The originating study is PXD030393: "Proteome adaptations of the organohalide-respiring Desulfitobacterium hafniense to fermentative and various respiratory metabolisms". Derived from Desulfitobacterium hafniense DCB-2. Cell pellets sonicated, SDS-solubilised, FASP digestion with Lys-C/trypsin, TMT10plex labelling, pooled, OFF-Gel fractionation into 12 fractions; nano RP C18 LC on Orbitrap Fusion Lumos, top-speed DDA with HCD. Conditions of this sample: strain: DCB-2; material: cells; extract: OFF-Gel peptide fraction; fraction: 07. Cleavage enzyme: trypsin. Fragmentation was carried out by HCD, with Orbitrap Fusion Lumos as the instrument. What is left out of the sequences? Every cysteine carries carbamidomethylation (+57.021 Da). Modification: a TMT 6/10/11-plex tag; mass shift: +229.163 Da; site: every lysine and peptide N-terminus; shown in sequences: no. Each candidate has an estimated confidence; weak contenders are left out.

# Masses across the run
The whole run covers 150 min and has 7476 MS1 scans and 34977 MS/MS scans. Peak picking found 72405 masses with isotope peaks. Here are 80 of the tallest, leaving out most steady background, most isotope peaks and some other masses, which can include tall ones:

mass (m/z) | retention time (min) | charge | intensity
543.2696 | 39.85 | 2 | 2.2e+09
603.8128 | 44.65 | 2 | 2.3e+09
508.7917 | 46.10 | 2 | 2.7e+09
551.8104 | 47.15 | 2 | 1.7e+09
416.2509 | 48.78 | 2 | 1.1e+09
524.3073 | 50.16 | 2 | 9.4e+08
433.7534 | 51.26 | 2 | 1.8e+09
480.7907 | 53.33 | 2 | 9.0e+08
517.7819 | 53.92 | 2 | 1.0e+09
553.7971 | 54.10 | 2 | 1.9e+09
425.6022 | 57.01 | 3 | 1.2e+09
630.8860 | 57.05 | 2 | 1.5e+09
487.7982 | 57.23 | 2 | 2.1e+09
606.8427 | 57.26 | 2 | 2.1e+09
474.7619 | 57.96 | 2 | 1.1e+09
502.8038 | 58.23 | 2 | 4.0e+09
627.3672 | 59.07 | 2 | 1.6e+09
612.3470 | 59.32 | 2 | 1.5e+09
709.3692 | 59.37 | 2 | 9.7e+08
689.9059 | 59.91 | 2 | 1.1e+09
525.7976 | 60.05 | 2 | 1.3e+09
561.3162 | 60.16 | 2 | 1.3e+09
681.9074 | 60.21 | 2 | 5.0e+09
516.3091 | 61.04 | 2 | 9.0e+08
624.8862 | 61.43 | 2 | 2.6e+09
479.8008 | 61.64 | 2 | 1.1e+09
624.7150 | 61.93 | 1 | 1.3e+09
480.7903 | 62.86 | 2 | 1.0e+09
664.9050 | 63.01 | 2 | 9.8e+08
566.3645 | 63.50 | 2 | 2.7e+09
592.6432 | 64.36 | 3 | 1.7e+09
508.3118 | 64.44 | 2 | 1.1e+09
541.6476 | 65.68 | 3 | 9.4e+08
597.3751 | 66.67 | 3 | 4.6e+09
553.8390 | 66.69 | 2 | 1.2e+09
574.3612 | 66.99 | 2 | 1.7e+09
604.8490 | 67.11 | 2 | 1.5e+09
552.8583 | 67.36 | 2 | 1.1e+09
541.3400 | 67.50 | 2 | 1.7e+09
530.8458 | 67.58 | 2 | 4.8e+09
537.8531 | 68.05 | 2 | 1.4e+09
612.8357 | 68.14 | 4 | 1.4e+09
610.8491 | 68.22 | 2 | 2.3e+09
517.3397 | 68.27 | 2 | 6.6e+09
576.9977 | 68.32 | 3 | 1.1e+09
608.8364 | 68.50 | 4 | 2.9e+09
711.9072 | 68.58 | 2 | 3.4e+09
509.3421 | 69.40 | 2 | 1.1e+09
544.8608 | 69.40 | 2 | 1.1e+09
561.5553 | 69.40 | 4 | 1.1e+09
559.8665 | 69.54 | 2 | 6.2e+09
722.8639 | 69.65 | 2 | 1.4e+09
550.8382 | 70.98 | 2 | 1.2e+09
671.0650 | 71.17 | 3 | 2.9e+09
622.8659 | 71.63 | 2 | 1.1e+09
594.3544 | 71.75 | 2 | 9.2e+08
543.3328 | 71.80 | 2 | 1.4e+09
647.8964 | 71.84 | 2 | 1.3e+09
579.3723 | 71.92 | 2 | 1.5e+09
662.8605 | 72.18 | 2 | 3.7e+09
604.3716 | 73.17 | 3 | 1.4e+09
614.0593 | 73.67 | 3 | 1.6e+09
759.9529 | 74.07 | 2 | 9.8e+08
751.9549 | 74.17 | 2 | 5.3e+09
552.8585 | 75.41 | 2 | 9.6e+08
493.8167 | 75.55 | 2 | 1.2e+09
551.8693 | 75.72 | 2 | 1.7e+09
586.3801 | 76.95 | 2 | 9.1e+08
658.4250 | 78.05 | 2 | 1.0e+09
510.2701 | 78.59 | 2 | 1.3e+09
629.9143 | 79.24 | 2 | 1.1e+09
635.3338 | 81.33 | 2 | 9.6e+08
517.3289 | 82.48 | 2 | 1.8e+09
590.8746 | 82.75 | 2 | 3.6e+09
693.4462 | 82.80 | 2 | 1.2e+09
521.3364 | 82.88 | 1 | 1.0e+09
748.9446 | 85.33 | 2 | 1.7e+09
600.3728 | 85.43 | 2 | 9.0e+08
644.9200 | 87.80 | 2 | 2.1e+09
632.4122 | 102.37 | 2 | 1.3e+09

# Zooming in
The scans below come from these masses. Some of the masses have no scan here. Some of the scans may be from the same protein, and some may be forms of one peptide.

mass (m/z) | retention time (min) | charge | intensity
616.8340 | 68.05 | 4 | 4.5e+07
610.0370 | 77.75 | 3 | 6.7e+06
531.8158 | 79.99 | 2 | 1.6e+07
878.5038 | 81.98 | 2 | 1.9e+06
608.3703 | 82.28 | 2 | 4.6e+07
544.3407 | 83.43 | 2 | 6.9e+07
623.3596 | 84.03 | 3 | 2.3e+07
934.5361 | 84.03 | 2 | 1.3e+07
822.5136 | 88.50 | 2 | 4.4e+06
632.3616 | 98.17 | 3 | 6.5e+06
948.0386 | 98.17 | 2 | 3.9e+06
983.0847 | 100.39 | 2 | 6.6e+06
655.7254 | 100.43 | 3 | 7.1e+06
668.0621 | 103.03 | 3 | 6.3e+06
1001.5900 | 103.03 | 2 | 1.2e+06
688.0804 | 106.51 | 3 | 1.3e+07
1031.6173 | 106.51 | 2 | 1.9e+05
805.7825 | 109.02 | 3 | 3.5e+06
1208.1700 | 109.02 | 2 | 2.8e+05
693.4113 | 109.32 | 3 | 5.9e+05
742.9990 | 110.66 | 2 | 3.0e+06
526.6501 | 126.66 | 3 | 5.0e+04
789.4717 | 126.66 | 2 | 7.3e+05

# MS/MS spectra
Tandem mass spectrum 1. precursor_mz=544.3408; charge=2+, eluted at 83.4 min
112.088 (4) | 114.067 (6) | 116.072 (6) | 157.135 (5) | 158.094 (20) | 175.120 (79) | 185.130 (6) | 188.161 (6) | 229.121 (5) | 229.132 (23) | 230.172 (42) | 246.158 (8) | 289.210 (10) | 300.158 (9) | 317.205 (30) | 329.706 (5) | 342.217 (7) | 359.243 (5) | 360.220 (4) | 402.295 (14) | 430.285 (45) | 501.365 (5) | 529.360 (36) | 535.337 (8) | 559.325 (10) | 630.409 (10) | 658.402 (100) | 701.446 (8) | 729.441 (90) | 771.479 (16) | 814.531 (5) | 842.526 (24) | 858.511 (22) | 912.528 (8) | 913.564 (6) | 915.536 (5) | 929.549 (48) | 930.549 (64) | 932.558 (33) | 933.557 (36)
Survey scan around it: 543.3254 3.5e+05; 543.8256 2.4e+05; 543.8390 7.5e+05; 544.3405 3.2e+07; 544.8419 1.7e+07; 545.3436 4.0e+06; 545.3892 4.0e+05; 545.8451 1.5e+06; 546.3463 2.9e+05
Leading candidate: SIVEALAR
Match confidence: 98%
Fragment ions:
m/z 112.088: immonium R-NH3
m/z 157.135: internal AL-CO
m/z 158.094: y1-NH3
m/z 175.120: y1
m/z 185.130: internal AL
m/z 229.121: internal VE
m/z 229.132: y2-NH3
m/z 230.172: cleaved tag
m/z 246.158: y2
m/z 289.210: a1
m/z 300.158: internal VEA
m/z 317.205: b1
m/z 342.217: y3-NH3
m/z 359.243: y3
m/z 402.295: a2
m/z 501.365: a3
m/z 529.360: b3
m/z 535.337: p-H2O++
m/z 559.325: y5
m/z 630.409: a4
m/z 658.402: b4
m/z 701.446: a5
m/z 729.441: b5
m/z 771.479: y7
m/z 814.531: a6
m/z 842.526: b6
m/z 913.564: b7

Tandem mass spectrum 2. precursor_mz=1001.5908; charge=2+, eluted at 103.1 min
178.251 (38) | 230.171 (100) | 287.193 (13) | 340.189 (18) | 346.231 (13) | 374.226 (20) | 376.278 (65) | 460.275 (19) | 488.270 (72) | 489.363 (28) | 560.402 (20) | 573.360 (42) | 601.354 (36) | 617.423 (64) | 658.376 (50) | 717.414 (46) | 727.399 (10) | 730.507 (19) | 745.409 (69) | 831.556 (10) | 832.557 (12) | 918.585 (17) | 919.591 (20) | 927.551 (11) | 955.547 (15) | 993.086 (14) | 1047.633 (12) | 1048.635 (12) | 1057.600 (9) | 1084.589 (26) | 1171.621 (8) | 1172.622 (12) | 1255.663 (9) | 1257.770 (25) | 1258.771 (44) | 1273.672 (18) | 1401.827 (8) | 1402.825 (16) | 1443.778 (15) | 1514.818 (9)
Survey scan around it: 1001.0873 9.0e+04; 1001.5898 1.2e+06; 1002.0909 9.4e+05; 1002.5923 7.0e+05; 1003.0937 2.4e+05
Leading candidate: GSNLGSPLESTIGALK
Match confidence: 99%
Fragment ions:
m/z 230.171: cleaved tag
m/z 287.193: b1
m/z 340.189: internal PLE
m/z 346.231: a2
m/z 374.226: b2
m/z 376.278: y1
m/z 460.275: a3
m/z 488.270: b3
m/z 489.363: y2
m/z 560.402: y3
m/z 573.360: a4
m/z 601.354: b4
m/z 617.423: y4
m/z 658.376: b5
m/z 717.414: a6
m/z 727.399: b6-H2O
m/z 730.507: y5
m/z 745.409: b6
m/z 831.556: y6
m/z 918.585: y7
m/z 919.591: y7 iso1
m/z 927.551: a8
m/z 955.547: b8
m/z 1047.633: y8
m/z 1048.635: y8 iso1
m/z 1084.589: b9
m/z 1171.621: b10
m/z 1257.770: y10
m/z 1401.827: y12

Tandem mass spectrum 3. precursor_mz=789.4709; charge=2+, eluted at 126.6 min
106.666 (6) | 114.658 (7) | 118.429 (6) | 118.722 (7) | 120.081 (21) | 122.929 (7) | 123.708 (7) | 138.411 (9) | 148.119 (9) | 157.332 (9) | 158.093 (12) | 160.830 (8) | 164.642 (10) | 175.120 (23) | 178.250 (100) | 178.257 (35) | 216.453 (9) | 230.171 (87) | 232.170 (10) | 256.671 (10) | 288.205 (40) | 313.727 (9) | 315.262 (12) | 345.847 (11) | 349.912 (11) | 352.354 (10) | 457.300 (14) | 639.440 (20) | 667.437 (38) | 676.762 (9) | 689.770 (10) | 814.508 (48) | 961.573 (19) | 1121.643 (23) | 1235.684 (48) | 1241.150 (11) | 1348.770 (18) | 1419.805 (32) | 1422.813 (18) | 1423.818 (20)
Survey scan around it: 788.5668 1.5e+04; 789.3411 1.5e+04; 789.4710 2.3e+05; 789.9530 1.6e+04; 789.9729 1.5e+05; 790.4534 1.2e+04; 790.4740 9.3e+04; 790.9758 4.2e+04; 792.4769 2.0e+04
Leading candidate: LGGPLFFLSELR
Match confidence: 99%
Fragment ions:
m/z 120.081: immonium F
m/z 158.093: y1-NH3
m/z 175.120: y1
m/z 230.171: cleaved tag
m/z 288.205: y2
m/z 315.262: a1
m/z 457.300: b3
m/z 639.440: a5
m/z 667.437: b5
m/z 814.508: b6
m/z 961.573: b7
m/z 1121.643: y9
m/z 1235.684: y11

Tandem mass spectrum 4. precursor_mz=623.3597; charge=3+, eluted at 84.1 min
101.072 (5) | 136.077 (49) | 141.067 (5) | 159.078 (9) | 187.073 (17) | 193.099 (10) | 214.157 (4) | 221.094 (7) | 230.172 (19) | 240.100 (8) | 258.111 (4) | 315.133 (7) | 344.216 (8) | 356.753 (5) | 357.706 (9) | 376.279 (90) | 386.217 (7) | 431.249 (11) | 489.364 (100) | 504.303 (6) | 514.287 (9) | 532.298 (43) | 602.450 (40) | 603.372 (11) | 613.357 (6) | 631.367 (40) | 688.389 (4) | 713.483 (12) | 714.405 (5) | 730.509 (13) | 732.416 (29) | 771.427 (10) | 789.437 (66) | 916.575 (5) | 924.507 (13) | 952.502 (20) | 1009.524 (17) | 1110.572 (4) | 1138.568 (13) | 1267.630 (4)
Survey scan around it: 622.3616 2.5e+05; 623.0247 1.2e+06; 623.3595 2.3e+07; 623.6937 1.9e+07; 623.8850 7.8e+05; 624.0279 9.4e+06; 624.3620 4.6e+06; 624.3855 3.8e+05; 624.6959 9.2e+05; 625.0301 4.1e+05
Leading candidate: NSTVTGYGEQLIK
Match confidence: 99%
Fragment ions:
m/z 101.072: immonium Q
m/z 136.077: immonium Y
m/z 141.067: internal TG-H2O
m/z 159.078: internal TG
m/z 187.073: internal GE
m/z 193.099: internal GY-CO
m/z 221.094: internal GY
m/z 230.172: cleaved tag
m/z 240.100: internal EQ-H2O
m/z 258.111: internal EQ
m/z 315.133: internal GEQ
m/z 344.216: b1
m/z 376.279: y1
m/z 431.249: b2
m/z 489.364: y2
m/z 504.303: a3
m/z 514.287: b3-H2O
m/z 532.298: b3
m/z 602.450: y3
m/z 603.372: a4
m/z 613.357: b4-H2O
m/z 631.367: b4
m/z 713.483: y4-NH3
m/z 714.405: b5-H2O
m/z 730.509: y4
m/z 732.416: b5
m/z 771.427: b6-H2O
m/z 789.437: b6
m/z 916.575: y6
m/z 924.507: a7
m/z 952.502: b7
m/z 1009.524: b8
m/z 1110.572: a9
m/z 1138.568: b9

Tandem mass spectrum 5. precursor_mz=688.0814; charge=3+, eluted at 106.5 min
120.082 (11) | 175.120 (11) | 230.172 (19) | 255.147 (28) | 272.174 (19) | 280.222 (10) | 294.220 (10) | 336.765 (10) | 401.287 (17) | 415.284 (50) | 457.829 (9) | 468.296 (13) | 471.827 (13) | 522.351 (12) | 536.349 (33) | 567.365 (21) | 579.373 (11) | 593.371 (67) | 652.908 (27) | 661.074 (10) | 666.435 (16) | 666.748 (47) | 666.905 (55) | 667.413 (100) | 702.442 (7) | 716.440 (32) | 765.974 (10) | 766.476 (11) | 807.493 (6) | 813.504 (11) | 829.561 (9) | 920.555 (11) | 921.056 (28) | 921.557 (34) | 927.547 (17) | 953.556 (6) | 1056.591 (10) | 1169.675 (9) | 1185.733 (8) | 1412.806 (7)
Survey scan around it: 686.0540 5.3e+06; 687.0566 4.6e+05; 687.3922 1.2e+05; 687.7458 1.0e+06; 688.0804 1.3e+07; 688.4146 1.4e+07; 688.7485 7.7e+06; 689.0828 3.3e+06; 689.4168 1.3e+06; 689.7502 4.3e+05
Leading candidate: KLELENFVVM(+15.99)IPR
Match confidence: 99%
Fragment ions:
m/z 120.082: immonium F
m/z 175.120: y1
m/z 230.172: cleaved tag
m/z 255.147: y2-NH3
m/z 272.174: y2
m/z 294.220: b1++
m/z 415.284: b3++
m/z 468.296: y4-CH4SO
m/z 471.827: b4++
m/z 536.349: b5++
m/z 567.365: y5-CH4SO
m/z 593.371: b6++
m/z 666.435: y6-CH4SO
m/z 666.748: p-CH4SO+++
m/z 666.905: b7++
m/z 716.440: b8++
m/z 765.974: b9++
m/z 766.476: b9++ iso1
m/z 813.504: y7-CH4SO
m/z 829.561: b3
m/z 927.547: y8-CH4SO
m/z 1056.591: y9-CH4SO
m/z 1169.675: y10-CH4SO
m/z 1185.733: b6

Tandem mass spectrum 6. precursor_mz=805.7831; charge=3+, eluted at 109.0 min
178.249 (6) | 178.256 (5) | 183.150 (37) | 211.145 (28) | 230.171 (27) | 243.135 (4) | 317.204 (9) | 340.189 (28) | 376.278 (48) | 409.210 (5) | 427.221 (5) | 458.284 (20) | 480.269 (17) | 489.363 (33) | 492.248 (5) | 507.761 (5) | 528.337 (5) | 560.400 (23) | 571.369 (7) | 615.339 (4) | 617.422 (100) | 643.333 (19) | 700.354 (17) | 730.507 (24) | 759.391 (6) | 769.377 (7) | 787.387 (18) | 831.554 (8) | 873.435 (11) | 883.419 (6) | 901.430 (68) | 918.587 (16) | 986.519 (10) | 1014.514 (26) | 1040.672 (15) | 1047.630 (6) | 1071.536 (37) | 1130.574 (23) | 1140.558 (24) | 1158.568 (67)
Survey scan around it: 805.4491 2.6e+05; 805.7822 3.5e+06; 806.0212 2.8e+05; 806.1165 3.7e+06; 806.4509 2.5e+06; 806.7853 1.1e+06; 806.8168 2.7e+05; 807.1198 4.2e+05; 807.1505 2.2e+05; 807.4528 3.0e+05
Compared with scan 2, the neutral mass is about 413.16 Da heavier. Recurring here: that scan's y1, y2, y3, y4, y5, y6, y7 and y8. Shifted by that mass: scan 2's b1 to 700.354 (b4 here), b2 to 787.387 (b5 here), b3 to 901.430 (b6 here), b4 to 1014.514 (b7 here), b5 to 1071.536 (b8 here).
Leading candidate: SYYGSNLGSPLESTIGALK
Match confidence: 99%
Fragment ions:
m/z 183.150: internal PL-CO
m/z 211.145: internal PL
m/z 230.171: cleaved tag
m/z 243.135: internal LE
m/z 317.204: b1
m/z 340.189: internal PLE
m/z 376.278: y1
m/z 427.221: internal SPLE
m/z 480.269: b2
m/z 489.363: y2
m/z 560.400: y3
m/z 615.339: a3
m/z 617.422: y4
m/z 643.333: b3
m/z 700.354: b4
m/z 730.507: y5
m/z 759.391: a5
m/z 769.377: b5-H2O
m/z 787.387: b5
m/z 831.554: y6
m/z 873.435: a6
m/z 883.419: b6-H2O
m/z 901.430: b6
m/z 918.587: y7
m/z 986.519: a7
m/z 1014.514: b7
m/z 1047.630: y8
m/z 1071.536: b8
m/z 1130.574: a9
m/z 1140.558: b9-H2O
m/z 1158.568: b9

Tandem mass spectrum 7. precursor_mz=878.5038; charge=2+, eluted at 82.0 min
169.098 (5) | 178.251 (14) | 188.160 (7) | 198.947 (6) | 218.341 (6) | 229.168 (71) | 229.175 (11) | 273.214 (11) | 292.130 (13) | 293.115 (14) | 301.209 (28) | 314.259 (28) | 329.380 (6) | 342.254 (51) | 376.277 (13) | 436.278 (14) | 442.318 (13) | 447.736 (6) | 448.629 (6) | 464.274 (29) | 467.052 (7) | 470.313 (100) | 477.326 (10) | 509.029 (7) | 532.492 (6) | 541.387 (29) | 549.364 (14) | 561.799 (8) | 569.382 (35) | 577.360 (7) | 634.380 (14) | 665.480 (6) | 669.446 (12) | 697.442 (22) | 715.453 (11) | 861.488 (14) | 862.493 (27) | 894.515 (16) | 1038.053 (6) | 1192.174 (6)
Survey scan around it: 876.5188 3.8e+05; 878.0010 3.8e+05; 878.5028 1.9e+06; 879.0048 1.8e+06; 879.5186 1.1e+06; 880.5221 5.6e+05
Leading candidate: AYLGIDAGSTTTK
Match confidence: 99%
Fragment ions:
m/z 273.214: a1
m/z 301.209: b1
m/z 376.277: y1
m/z 436.278: a2
m/z 464.274: b2
m/z 477.326: y2
m/z 549.364: a3
m/z 577.360: b3
m/z 634.380: b4
m/z 862.493: b6
m/z 894.515: y7

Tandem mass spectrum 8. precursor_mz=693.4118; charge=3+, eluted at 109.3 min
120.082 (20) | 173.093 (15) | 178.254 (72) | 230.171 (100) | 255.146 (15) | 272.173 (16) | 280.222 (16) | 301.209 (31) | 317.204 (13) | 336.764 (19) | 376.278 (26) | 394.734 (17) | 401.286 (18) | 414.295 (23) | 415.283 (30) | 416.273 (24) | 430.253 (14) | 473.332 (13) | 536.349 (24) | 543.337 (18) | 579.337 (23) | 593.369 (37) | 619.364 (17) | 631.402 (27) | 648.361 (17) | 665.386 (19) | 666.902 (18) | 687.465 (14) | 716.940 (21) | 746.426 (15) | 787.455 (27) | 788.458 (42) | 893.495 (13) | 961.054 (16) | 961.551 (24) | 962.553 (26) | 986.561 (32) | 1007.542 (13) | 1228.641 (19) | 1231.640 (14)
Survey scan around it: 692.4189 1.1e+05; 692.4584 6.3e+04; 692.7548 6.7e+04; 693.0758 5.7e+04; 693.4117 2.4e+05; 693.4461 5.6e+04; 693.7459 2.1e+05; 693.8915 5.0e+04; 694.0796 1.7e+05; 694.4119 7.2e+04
Leading candidate: KLELENFVVM(+31.99)IPR
Match confidence: 40%
Fragment ions:
m/z 120.082: immonium F
m/z 230.171: cleaved tag
m/z 255.146: y2-NH3
m/z 272.173: y2
m/z 415.283: b3++
m/z 536.349: b5++
m/z 593.369: b6++
m/z 666.902: b7++
m/z 746.426: y6
m/z 893.495: y7
m/z 1007.542: y8

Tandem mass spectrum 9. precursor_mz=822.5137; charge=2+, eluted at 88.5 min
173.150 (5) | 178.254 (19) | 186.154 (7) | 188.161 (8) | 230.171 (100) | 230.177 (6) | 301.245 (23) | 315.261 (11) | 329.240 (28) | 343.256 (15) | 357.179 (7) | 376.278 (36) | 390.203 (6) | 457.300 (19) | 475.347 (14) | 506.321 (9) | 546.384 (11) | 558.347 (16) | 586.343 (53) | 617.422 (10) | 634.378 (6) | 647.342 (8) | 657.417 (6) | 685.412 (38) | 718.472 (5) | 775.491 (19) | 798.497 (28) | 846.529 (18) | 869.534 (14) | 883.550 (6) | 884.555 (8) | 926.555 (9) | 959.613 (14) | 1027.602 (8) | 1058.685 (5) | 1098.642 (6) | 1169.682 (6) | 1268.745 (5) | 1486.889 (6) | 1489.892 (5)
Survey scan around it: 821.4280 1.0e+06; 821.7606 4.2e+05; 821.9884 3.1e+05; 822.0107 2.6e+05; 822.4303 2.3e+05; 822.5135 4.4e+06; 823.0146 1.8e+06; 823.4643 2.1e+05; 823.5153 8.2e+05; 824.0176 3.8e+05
Leading candidate: VQEVIAGTAAVK
Match confidence: 99%
Fragment ions:
m/z 230.171: cleaved tag
m/z 301.245: a1
m/z 329.240: b1
m/z 357.179: internal QEV
m/z 376.278: y1
m/z 457.300: b2
m/z 475.347: y2
m/z 546.384: y3
m/z 558.347: a3
m/z 586.343: b3
m/z 617.422: y4
m/z 657.417: a4
m/z 685.412: b4
m/z 718.472: y5
m/z 775.491: y6
m/z 798.497: b5
m/z 846.529: y7
m/z 869.534: b6
m/z 926.555: b7
m/z 959.613: y8
m/z 1027.602: b8
m/z 1058.685: y9
m/z 1098.642: b9
m/z 1169.682: b10
m/z 1268.745: b11

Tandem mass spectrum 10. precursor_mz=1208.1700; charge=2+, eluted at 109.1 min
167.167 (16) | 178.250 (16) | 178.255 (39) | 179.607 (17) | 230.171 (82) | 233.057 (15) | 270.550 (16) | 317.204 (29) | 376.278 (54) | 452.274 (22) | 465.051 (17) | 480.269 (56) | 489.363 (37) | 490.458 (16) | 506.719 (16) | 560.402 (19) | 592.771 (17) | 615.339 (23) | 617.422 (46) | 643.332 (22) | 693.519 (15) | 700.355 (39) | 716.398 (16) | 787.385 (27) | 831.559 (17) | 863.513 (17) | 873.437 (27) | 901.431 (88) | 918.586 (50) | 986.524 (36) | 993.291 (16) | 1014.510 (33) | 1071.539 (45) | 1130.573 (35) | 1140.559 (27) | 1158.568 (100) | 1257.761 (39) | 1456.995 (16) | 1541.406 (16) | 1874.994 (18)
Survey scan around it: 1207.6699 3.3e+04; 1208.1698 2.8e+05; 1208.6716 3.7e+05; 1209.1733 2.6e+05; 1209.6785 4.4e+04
Same neutral mass as scan 6, at another charge and at about the same time. Shared peaks include scan 6's b8, b9, y1, y2, y3, y4, y6 and y7.
Leading candidate: SYYGSNLGSPLESTIGALK
Match confidence: 99%
Fragment ions:
m/z 230.171: cleaved tag
m/z 317.204: b1
m/z 376.278: y1
m/z 452.274: a2
m/z 480.269: b2
m/z 489.363: y2
m/z 560.402: y3
m/z 615.339: a3
m/z 617.422: y4
m/z 643.332: b3
m/z 700.355: b4
m/z 787.385: b5
m/z 831.559: y6
m/z 873.437: a6
m/z 901.431: b6
m/z 918.586: y7
m/z 986.524: a7
m/z 1014.510: b7
m/z 1071.539: b8
m/z 1130.573: a9
m/z 1140.559: b9-H2O
m/z 1158.568: b9
m/z 1257.761: y10

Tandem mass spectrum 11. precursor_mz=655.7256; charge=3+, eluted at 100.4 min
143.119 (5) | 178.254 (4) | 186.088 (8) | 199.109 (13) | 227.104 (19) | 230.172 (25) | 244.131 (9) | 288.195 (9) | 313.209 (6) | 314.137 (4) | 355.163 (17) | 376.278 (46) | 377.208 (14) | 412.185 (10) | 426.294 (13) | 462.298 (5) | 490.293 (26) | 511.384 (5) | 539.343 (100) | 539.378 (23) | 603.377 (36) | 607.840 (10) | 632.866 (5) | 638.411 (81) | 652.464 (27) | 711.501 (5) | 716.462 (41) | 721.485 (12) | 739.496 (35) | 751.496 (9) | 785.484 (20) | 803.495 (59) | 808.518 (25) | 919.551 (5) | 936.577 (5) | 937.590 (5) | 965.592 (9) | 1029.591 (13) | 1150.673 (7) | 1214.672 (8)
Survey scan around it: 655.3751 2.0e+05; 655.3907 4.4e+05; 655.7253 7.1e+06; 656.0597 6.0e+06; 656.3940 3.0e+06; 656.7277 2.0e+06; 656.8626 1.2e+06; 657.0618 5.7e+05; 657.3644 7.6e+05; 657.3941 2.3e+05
Leading candidate: M(+15.99)IILSPEQGIVYK
Match confidence: 99%
Fragment ions:
m/z 186.088: internal QG
m/z 199.109: internal PE-CO
m/z 227.104: internal PE
m/z 230.172: cleaved tag
m/z 314.137: internal SPE
m/z 355.163: internal PEQ
m/z 376.278: y1
m/z 377.208: b1
m/z 412.185: internal PEQG
m/z 426.294: b2-CH4SO
m/z 462.298: a2
m/z 490.293: b2
m/z 539.343: y2
m/z 539.378: b3-CH4SO
m/z 603.377: b3
m/z 638.411: y3
m/z 652.464: b4-CH4SO
m/z 716.462: b4
m/z 739.496: b5-CH4SO
m/z 751.496: y4
m/z 785.484: b5-H2O
m/z 803.495: b5
m/z 808.518: y5
m/z 919.551: y6-NH3
m/z 936.577: y6
m/z 965.592: b7-CH4SO
m/z 1029.591: b7
m/z 1150.673: b9-CH4SO
m/z 1214.672: b9

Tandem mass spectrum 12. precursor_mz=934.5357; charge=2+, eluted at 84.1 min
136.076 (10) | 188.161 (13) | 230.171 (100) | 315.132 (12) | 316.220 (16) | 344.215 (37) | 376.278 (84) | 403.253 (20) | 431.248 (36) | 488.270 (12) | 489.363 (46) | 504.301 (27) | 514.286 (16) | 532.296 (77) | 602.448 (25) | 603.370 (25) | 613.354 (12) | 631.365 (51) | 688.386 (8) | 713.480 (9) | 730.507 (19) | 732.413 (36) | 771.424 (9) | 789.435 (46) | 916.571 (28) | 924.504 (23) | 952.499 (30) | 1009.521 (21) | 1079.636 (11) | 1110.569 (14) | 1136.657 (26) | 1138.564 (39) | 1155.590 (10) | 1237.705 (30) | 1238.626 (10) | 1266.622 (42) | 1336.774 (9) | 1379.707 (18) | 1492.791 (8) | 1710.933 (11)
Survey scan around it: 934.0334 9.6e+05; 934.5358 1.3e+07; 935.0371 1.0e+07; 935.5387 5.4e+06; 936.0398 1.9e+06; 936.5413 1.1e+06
Same neutral mass as scan 4, in a different charge state and at about the same time. Shared peaks include that scan's b7, b8, b9, y1, y2, y3, y4 and y6.
Leading candidate: NSTVTGYGEQLIK
Match confidence: 99%
Fragment ions:
m/z 136.076: immonium Y
m/z 230.171: cleaved tag
m/z 315.132: internal GEQ
m/z 316.220: a1
m/z 344.215: b1
m/z 376.278: y1
m/z 403.253: a2
m/z 431.248: b2
m/z 489.363: y2
m/z 504.301: a3
m/z 514.286: b3-H2O
m/z 532.296: b3
m/z 602.448: y3
m/z 603.370: a4
m/z 613.354: b4-H2O
m/z 631.365: b4
m/z 713.480: y4-NH3
m/z 730.507: y4
m/z 732.413: b5
m/z 771.424: b6-H2O
m/z 789.435: b6
m/z 916.571: y6
m/z 924.504: a7
m/z 952.499: b7
m/z 1009.521: b8
m/z 1079.636: y7
m/z 1110.569: a9
m/z 1136.657: y8
m/z 1138.564: b9
m/z 1237.705: y9
m/z 1238.626: a10
m/z 1266.622: b10
m/z 1336.774: y10
m/z 1379.707: b11
m/z 1492.791: b12

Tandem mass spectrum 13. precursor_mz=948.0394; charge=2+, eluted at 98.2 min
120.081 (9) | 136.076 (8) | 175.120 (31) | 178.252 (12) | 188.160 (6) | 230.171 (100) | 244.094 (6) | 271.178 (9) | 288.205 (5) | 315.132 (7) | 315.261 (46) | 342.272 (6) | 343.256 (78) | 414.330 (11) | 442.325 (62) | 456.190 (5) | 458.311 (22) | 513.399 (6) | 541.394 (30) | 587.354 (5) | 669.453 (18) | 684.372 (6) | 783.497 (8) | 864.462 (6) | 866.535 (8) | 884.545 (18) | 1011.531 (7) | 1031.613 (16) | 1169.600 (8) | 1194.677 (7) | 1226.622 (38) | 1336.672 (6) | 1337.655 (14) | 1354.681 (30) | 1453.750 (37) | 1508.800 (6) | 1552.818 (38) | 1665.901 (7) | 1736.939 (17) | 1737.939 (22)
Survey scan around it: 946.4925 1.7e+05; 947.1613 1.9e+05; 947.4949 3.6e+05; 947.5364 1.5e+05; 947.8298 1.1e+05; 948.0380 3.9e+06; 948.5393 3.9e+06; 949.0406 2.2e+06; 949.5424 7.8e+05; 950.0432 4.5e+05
Leading candidate: IVVQGGTFYNEAVLR
Match confidence: 99%
Fragment ions:
m/z 120.081: immonium F
m/z 136.076: immonium Y
m/z 175.120: y1
m/z 230.171: cleaved tag
m/z 244.094: internal NE
m/z 271.178: y2-NH3
m/z 288.205: y2
m/z 315.132: internal NEA
m/z 315.261: a1
m/z 343.256: b1
m/z 414.330: a2
m/z 442.325: b2
m/z 458.311: y4
m/z 513.399: a3
m/z 541.394: b3
m/z 587.354: y5
m/z 669.453: b4
m/z 684.372: y6-NH3
m/z 783.497: b6
m/z 864.462: y7
m/z 866.535: b7-H2O
m/z 884.545: b7
m/z 1011.531: y8
m/z 1031.613: b8
m/z 1169.600: y10
m/z 1194.677: b9
m/z 1226.622: y11
m/z 1336.672: y12-H2O
m/z 1337.655: y12-NH3
m/z 1354.681: y12
m/z 1453.750: y13
m/z 1508.800: b12
m/z 1552.818: y14

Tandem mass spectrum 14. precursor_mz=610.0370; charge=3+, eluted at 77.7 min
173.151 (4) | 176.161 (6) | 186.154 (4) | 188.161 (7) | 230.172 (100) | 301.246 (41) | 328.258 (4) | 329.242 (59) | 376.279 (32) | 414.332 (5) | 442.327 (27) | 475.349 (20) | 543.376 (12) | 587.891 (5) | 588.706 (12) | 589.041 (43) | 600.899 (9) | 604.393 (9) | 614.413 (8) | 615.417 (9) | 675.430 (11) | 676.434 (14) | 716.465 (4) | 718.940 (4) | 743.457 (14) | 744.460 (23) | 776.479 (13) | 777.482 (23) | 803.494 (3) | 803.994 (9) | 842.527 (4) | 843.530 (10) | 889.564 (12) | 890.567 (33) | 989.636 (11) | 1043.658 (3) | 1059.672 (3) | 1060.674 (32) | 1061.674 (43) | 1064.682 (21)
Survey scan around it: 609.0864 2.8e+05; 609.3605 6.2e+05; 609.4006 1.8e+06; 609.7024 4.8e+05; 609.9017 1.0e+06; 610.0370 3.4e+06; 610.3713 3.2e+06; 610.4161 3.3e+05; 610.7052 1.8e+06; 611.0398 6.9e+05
Leading candidate: unidentified

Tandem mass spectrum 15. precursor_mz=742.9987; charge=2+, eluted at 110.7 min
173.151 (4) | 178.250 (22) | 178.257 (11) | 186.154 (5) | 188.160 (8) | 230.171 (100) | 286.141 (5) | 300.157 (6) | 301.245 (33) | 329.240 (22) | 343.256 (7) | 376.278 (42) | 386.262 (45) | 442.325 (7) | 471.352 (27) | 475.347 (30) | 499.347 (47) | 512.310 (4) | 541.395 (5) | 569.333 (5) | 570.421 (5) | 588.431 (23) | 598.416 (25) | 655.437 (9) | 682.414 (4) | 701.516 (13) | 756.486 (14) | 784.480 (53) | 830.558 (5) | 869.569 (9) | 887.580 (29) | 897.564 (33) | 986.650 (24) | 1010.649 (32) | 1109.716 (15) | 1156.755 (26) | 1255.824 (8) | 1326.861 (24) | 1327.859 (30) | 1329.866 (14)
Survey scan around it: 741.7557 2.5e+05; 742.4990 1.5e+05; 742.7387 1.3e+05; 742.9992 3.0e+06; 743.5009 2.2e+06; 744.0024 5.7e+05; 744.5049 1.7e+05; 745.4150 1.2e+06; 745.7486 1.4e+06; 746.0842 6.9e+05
Leading candidate: VGIVGEILVK
Match confidence: 99%
Fragment ions:
m/z 230.171: cleaved tag
m/z 286.141: internal VGE
m/z 300.157: internal GEI
m/z 301.245: a1
m/z 329.240: b1
m/z 376.278: y1
m/z 386.262: b2
m/z 471.352: a3
m/z 475.347: y2
m/z 499.347: b3
m/z 570.421: y3-H2O
m/z 588.431: y3
m/z 598.416: b4
m/z 655.437: b5
m/z 701.516: y4
m/z 756.486: a6
m/z 784.480: b6
m/z 830.558: y5
m/z 869.569: y6-H2O
m/z 887.580: y6
m/z 897.564: b7
m/z 986.650: y7
m/z 1010.649: b8
m/z 1109.716: b9
m/z 1156.755: y9

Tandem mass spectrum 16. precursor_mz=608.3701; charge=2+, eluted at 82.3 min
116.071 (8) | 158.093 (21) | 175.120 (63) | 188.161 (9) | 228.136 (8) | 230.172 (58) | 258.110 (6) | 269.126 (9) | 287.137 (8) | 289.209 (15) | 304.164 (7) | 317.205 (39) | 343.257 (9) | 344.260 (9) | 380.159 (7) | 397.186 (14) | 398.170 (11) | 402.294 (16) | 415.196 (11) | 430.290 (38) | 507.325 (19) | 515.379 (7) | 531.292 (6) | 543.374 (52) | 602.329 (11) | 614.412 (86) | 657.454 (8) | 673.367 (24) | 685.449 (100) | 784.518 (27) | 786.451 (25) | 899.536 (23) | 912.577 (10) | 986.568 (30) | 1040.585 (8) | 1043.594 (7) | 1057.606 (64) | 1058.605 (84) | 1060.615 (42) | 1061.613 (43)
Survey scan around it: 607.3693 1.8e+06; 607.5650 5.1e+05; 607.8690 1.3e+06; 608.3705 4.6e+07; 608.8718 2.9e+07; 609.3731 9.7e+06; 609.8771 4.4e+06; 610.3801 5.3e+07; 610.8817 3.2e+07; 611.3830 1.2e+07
Leading candidate: SLLAAVQER
Match confidence: 99%
Fragment ions:
m/z 158.093: y1-NH3
m/z 175.120: y1
m/z 228.136: internal VQ
m/z 230.172: cleaved tag
m/z 258.110: internal QE
m/z 287.137: y2-NH3
m/z 289.209: a1
m/z 304.164: y2
m/z 317.205: b1
m/z 402.294: a2
m/z 415.196: y3-NH3
m/z 430.290: b2
m/z 515.379: a3
m/z 531.292: y4
m/z 543.374: b3
m/z 602.329: y5
m/z 614.412: b4
m/z 657.454: a5
m/z 673.367: y6
m/z 685.449: b5
m/z 784.518: b6
m/z 786.451: y7
m/z 899.536: y8
m/z 912.577: b7

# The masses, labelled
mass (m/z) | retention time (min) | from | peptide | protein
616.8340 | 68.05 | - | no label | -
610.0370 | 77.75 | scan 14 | no label | -
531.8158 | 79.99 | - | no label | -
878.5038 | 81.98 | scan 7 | AYLGIDAGSTTTK | CoA-substrate-specific enzyme activase (B8FYN3)
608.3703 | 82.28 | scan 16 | SLLAAVQER | CoA-substrate-specific enzyme activase (B8FYN3)
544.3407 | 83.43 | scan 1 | SIVEALAR | Transcriptional regulator, GntR family (B8FY52)
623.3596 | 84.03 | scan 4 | NSTVTGYGEQLIK | CoA-substrate-specific enzyme activase (B8FYN3)
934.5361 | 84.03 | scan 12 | NSTVTGYGEQLIK | CoA-substrate-specific enzyme activase (B8FYN3)
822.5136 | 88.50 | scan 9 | VQEVIAGTAAVK | CoA-substrate-specific enzyme activase (B8FYN3)
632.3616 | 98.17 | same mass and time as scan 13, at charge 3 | IVVQGGTFYNEAVLR | CoA-substrate-specific enzyme activase (B8FYN3)
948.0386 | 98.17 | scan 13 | IVVQGGTFYNEAVLR | CoA-substrate-specific enzyme activase (B8FYN3)
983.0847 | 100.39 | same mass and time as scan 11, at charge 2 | M(+15.99)IILSPEQGIVYK | CoA-substrate-specific enzyme activase (B8FYN3)
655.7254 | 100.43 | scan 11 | M(+15.99)IILSPEQGIVYK | CoA-substrate-specific enzyme activase (B8FYN3)
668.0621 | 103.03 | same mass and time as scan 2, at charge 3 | GSNLGSPLESTIGALK | CoA-substrate-specific enzyme activase (B8FYN3)
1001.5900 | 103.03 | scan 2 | GSNLGSPLESTIGALK | CoA-substrate-specific enzyme activase (B8FYN3)
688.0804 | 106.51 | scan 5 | KLELENFVVM(+15.99)IPR | Transcriptional regulator, GntR family (B8FY52)
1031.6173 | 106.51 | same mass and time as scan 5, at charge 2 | KLELENFVVM(+15.99)IPR | Transcriptional regulator, GntR family (B8FY52)
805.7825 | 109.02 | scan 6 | SYYGSNLGSPLESTIGALK | CoA-substrate-specific enzyme activase (B8FYN3)
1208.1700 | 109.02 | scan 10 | SYYGSNLGSPLESTIGALK | CoA-substrate-specific enzyme activase (B8FYN3)
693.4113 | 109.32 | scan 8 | KLELENFVVM(+31.99)IPR (only a guess) | Transcriptional regulator, GntR family (B8FY52), if the peptide is right
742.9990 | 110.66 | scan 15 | VGIVGEILVK | CoA-substrate-specific enzyme activase (B8FYN3)
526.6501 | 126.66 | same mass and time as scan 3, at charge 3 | LGGPLFFLSELR | CoA-substrate-specific enzyme activase (B8FYN3)
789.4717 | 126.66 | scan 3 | LGGPLFFLSELR | CoA-substrate-specific enzyme activase (B8FYN3)

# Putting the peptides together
- Scans 1 and 5: 2 peptides of Transcriptional regulator, GntR family (Dhaf_0088, B8FY52). These scans cover residues 61-73 and 187-194 of its 239 residues. Scan 8 may belong here too.
- Scans 2, 3, 4, 6, 7, 9, 10, 11, 12, 13, 15 and 16: 10 peptides of CoA-substrate-specific enzyme activase (Dhaf_2933, B8FYN3). These scans cover residues 18-30, 80-91, 214-225, 320-332, 345-363, 377-389, 534-548, 977-985 and 1218-1227 of its 1415 residues.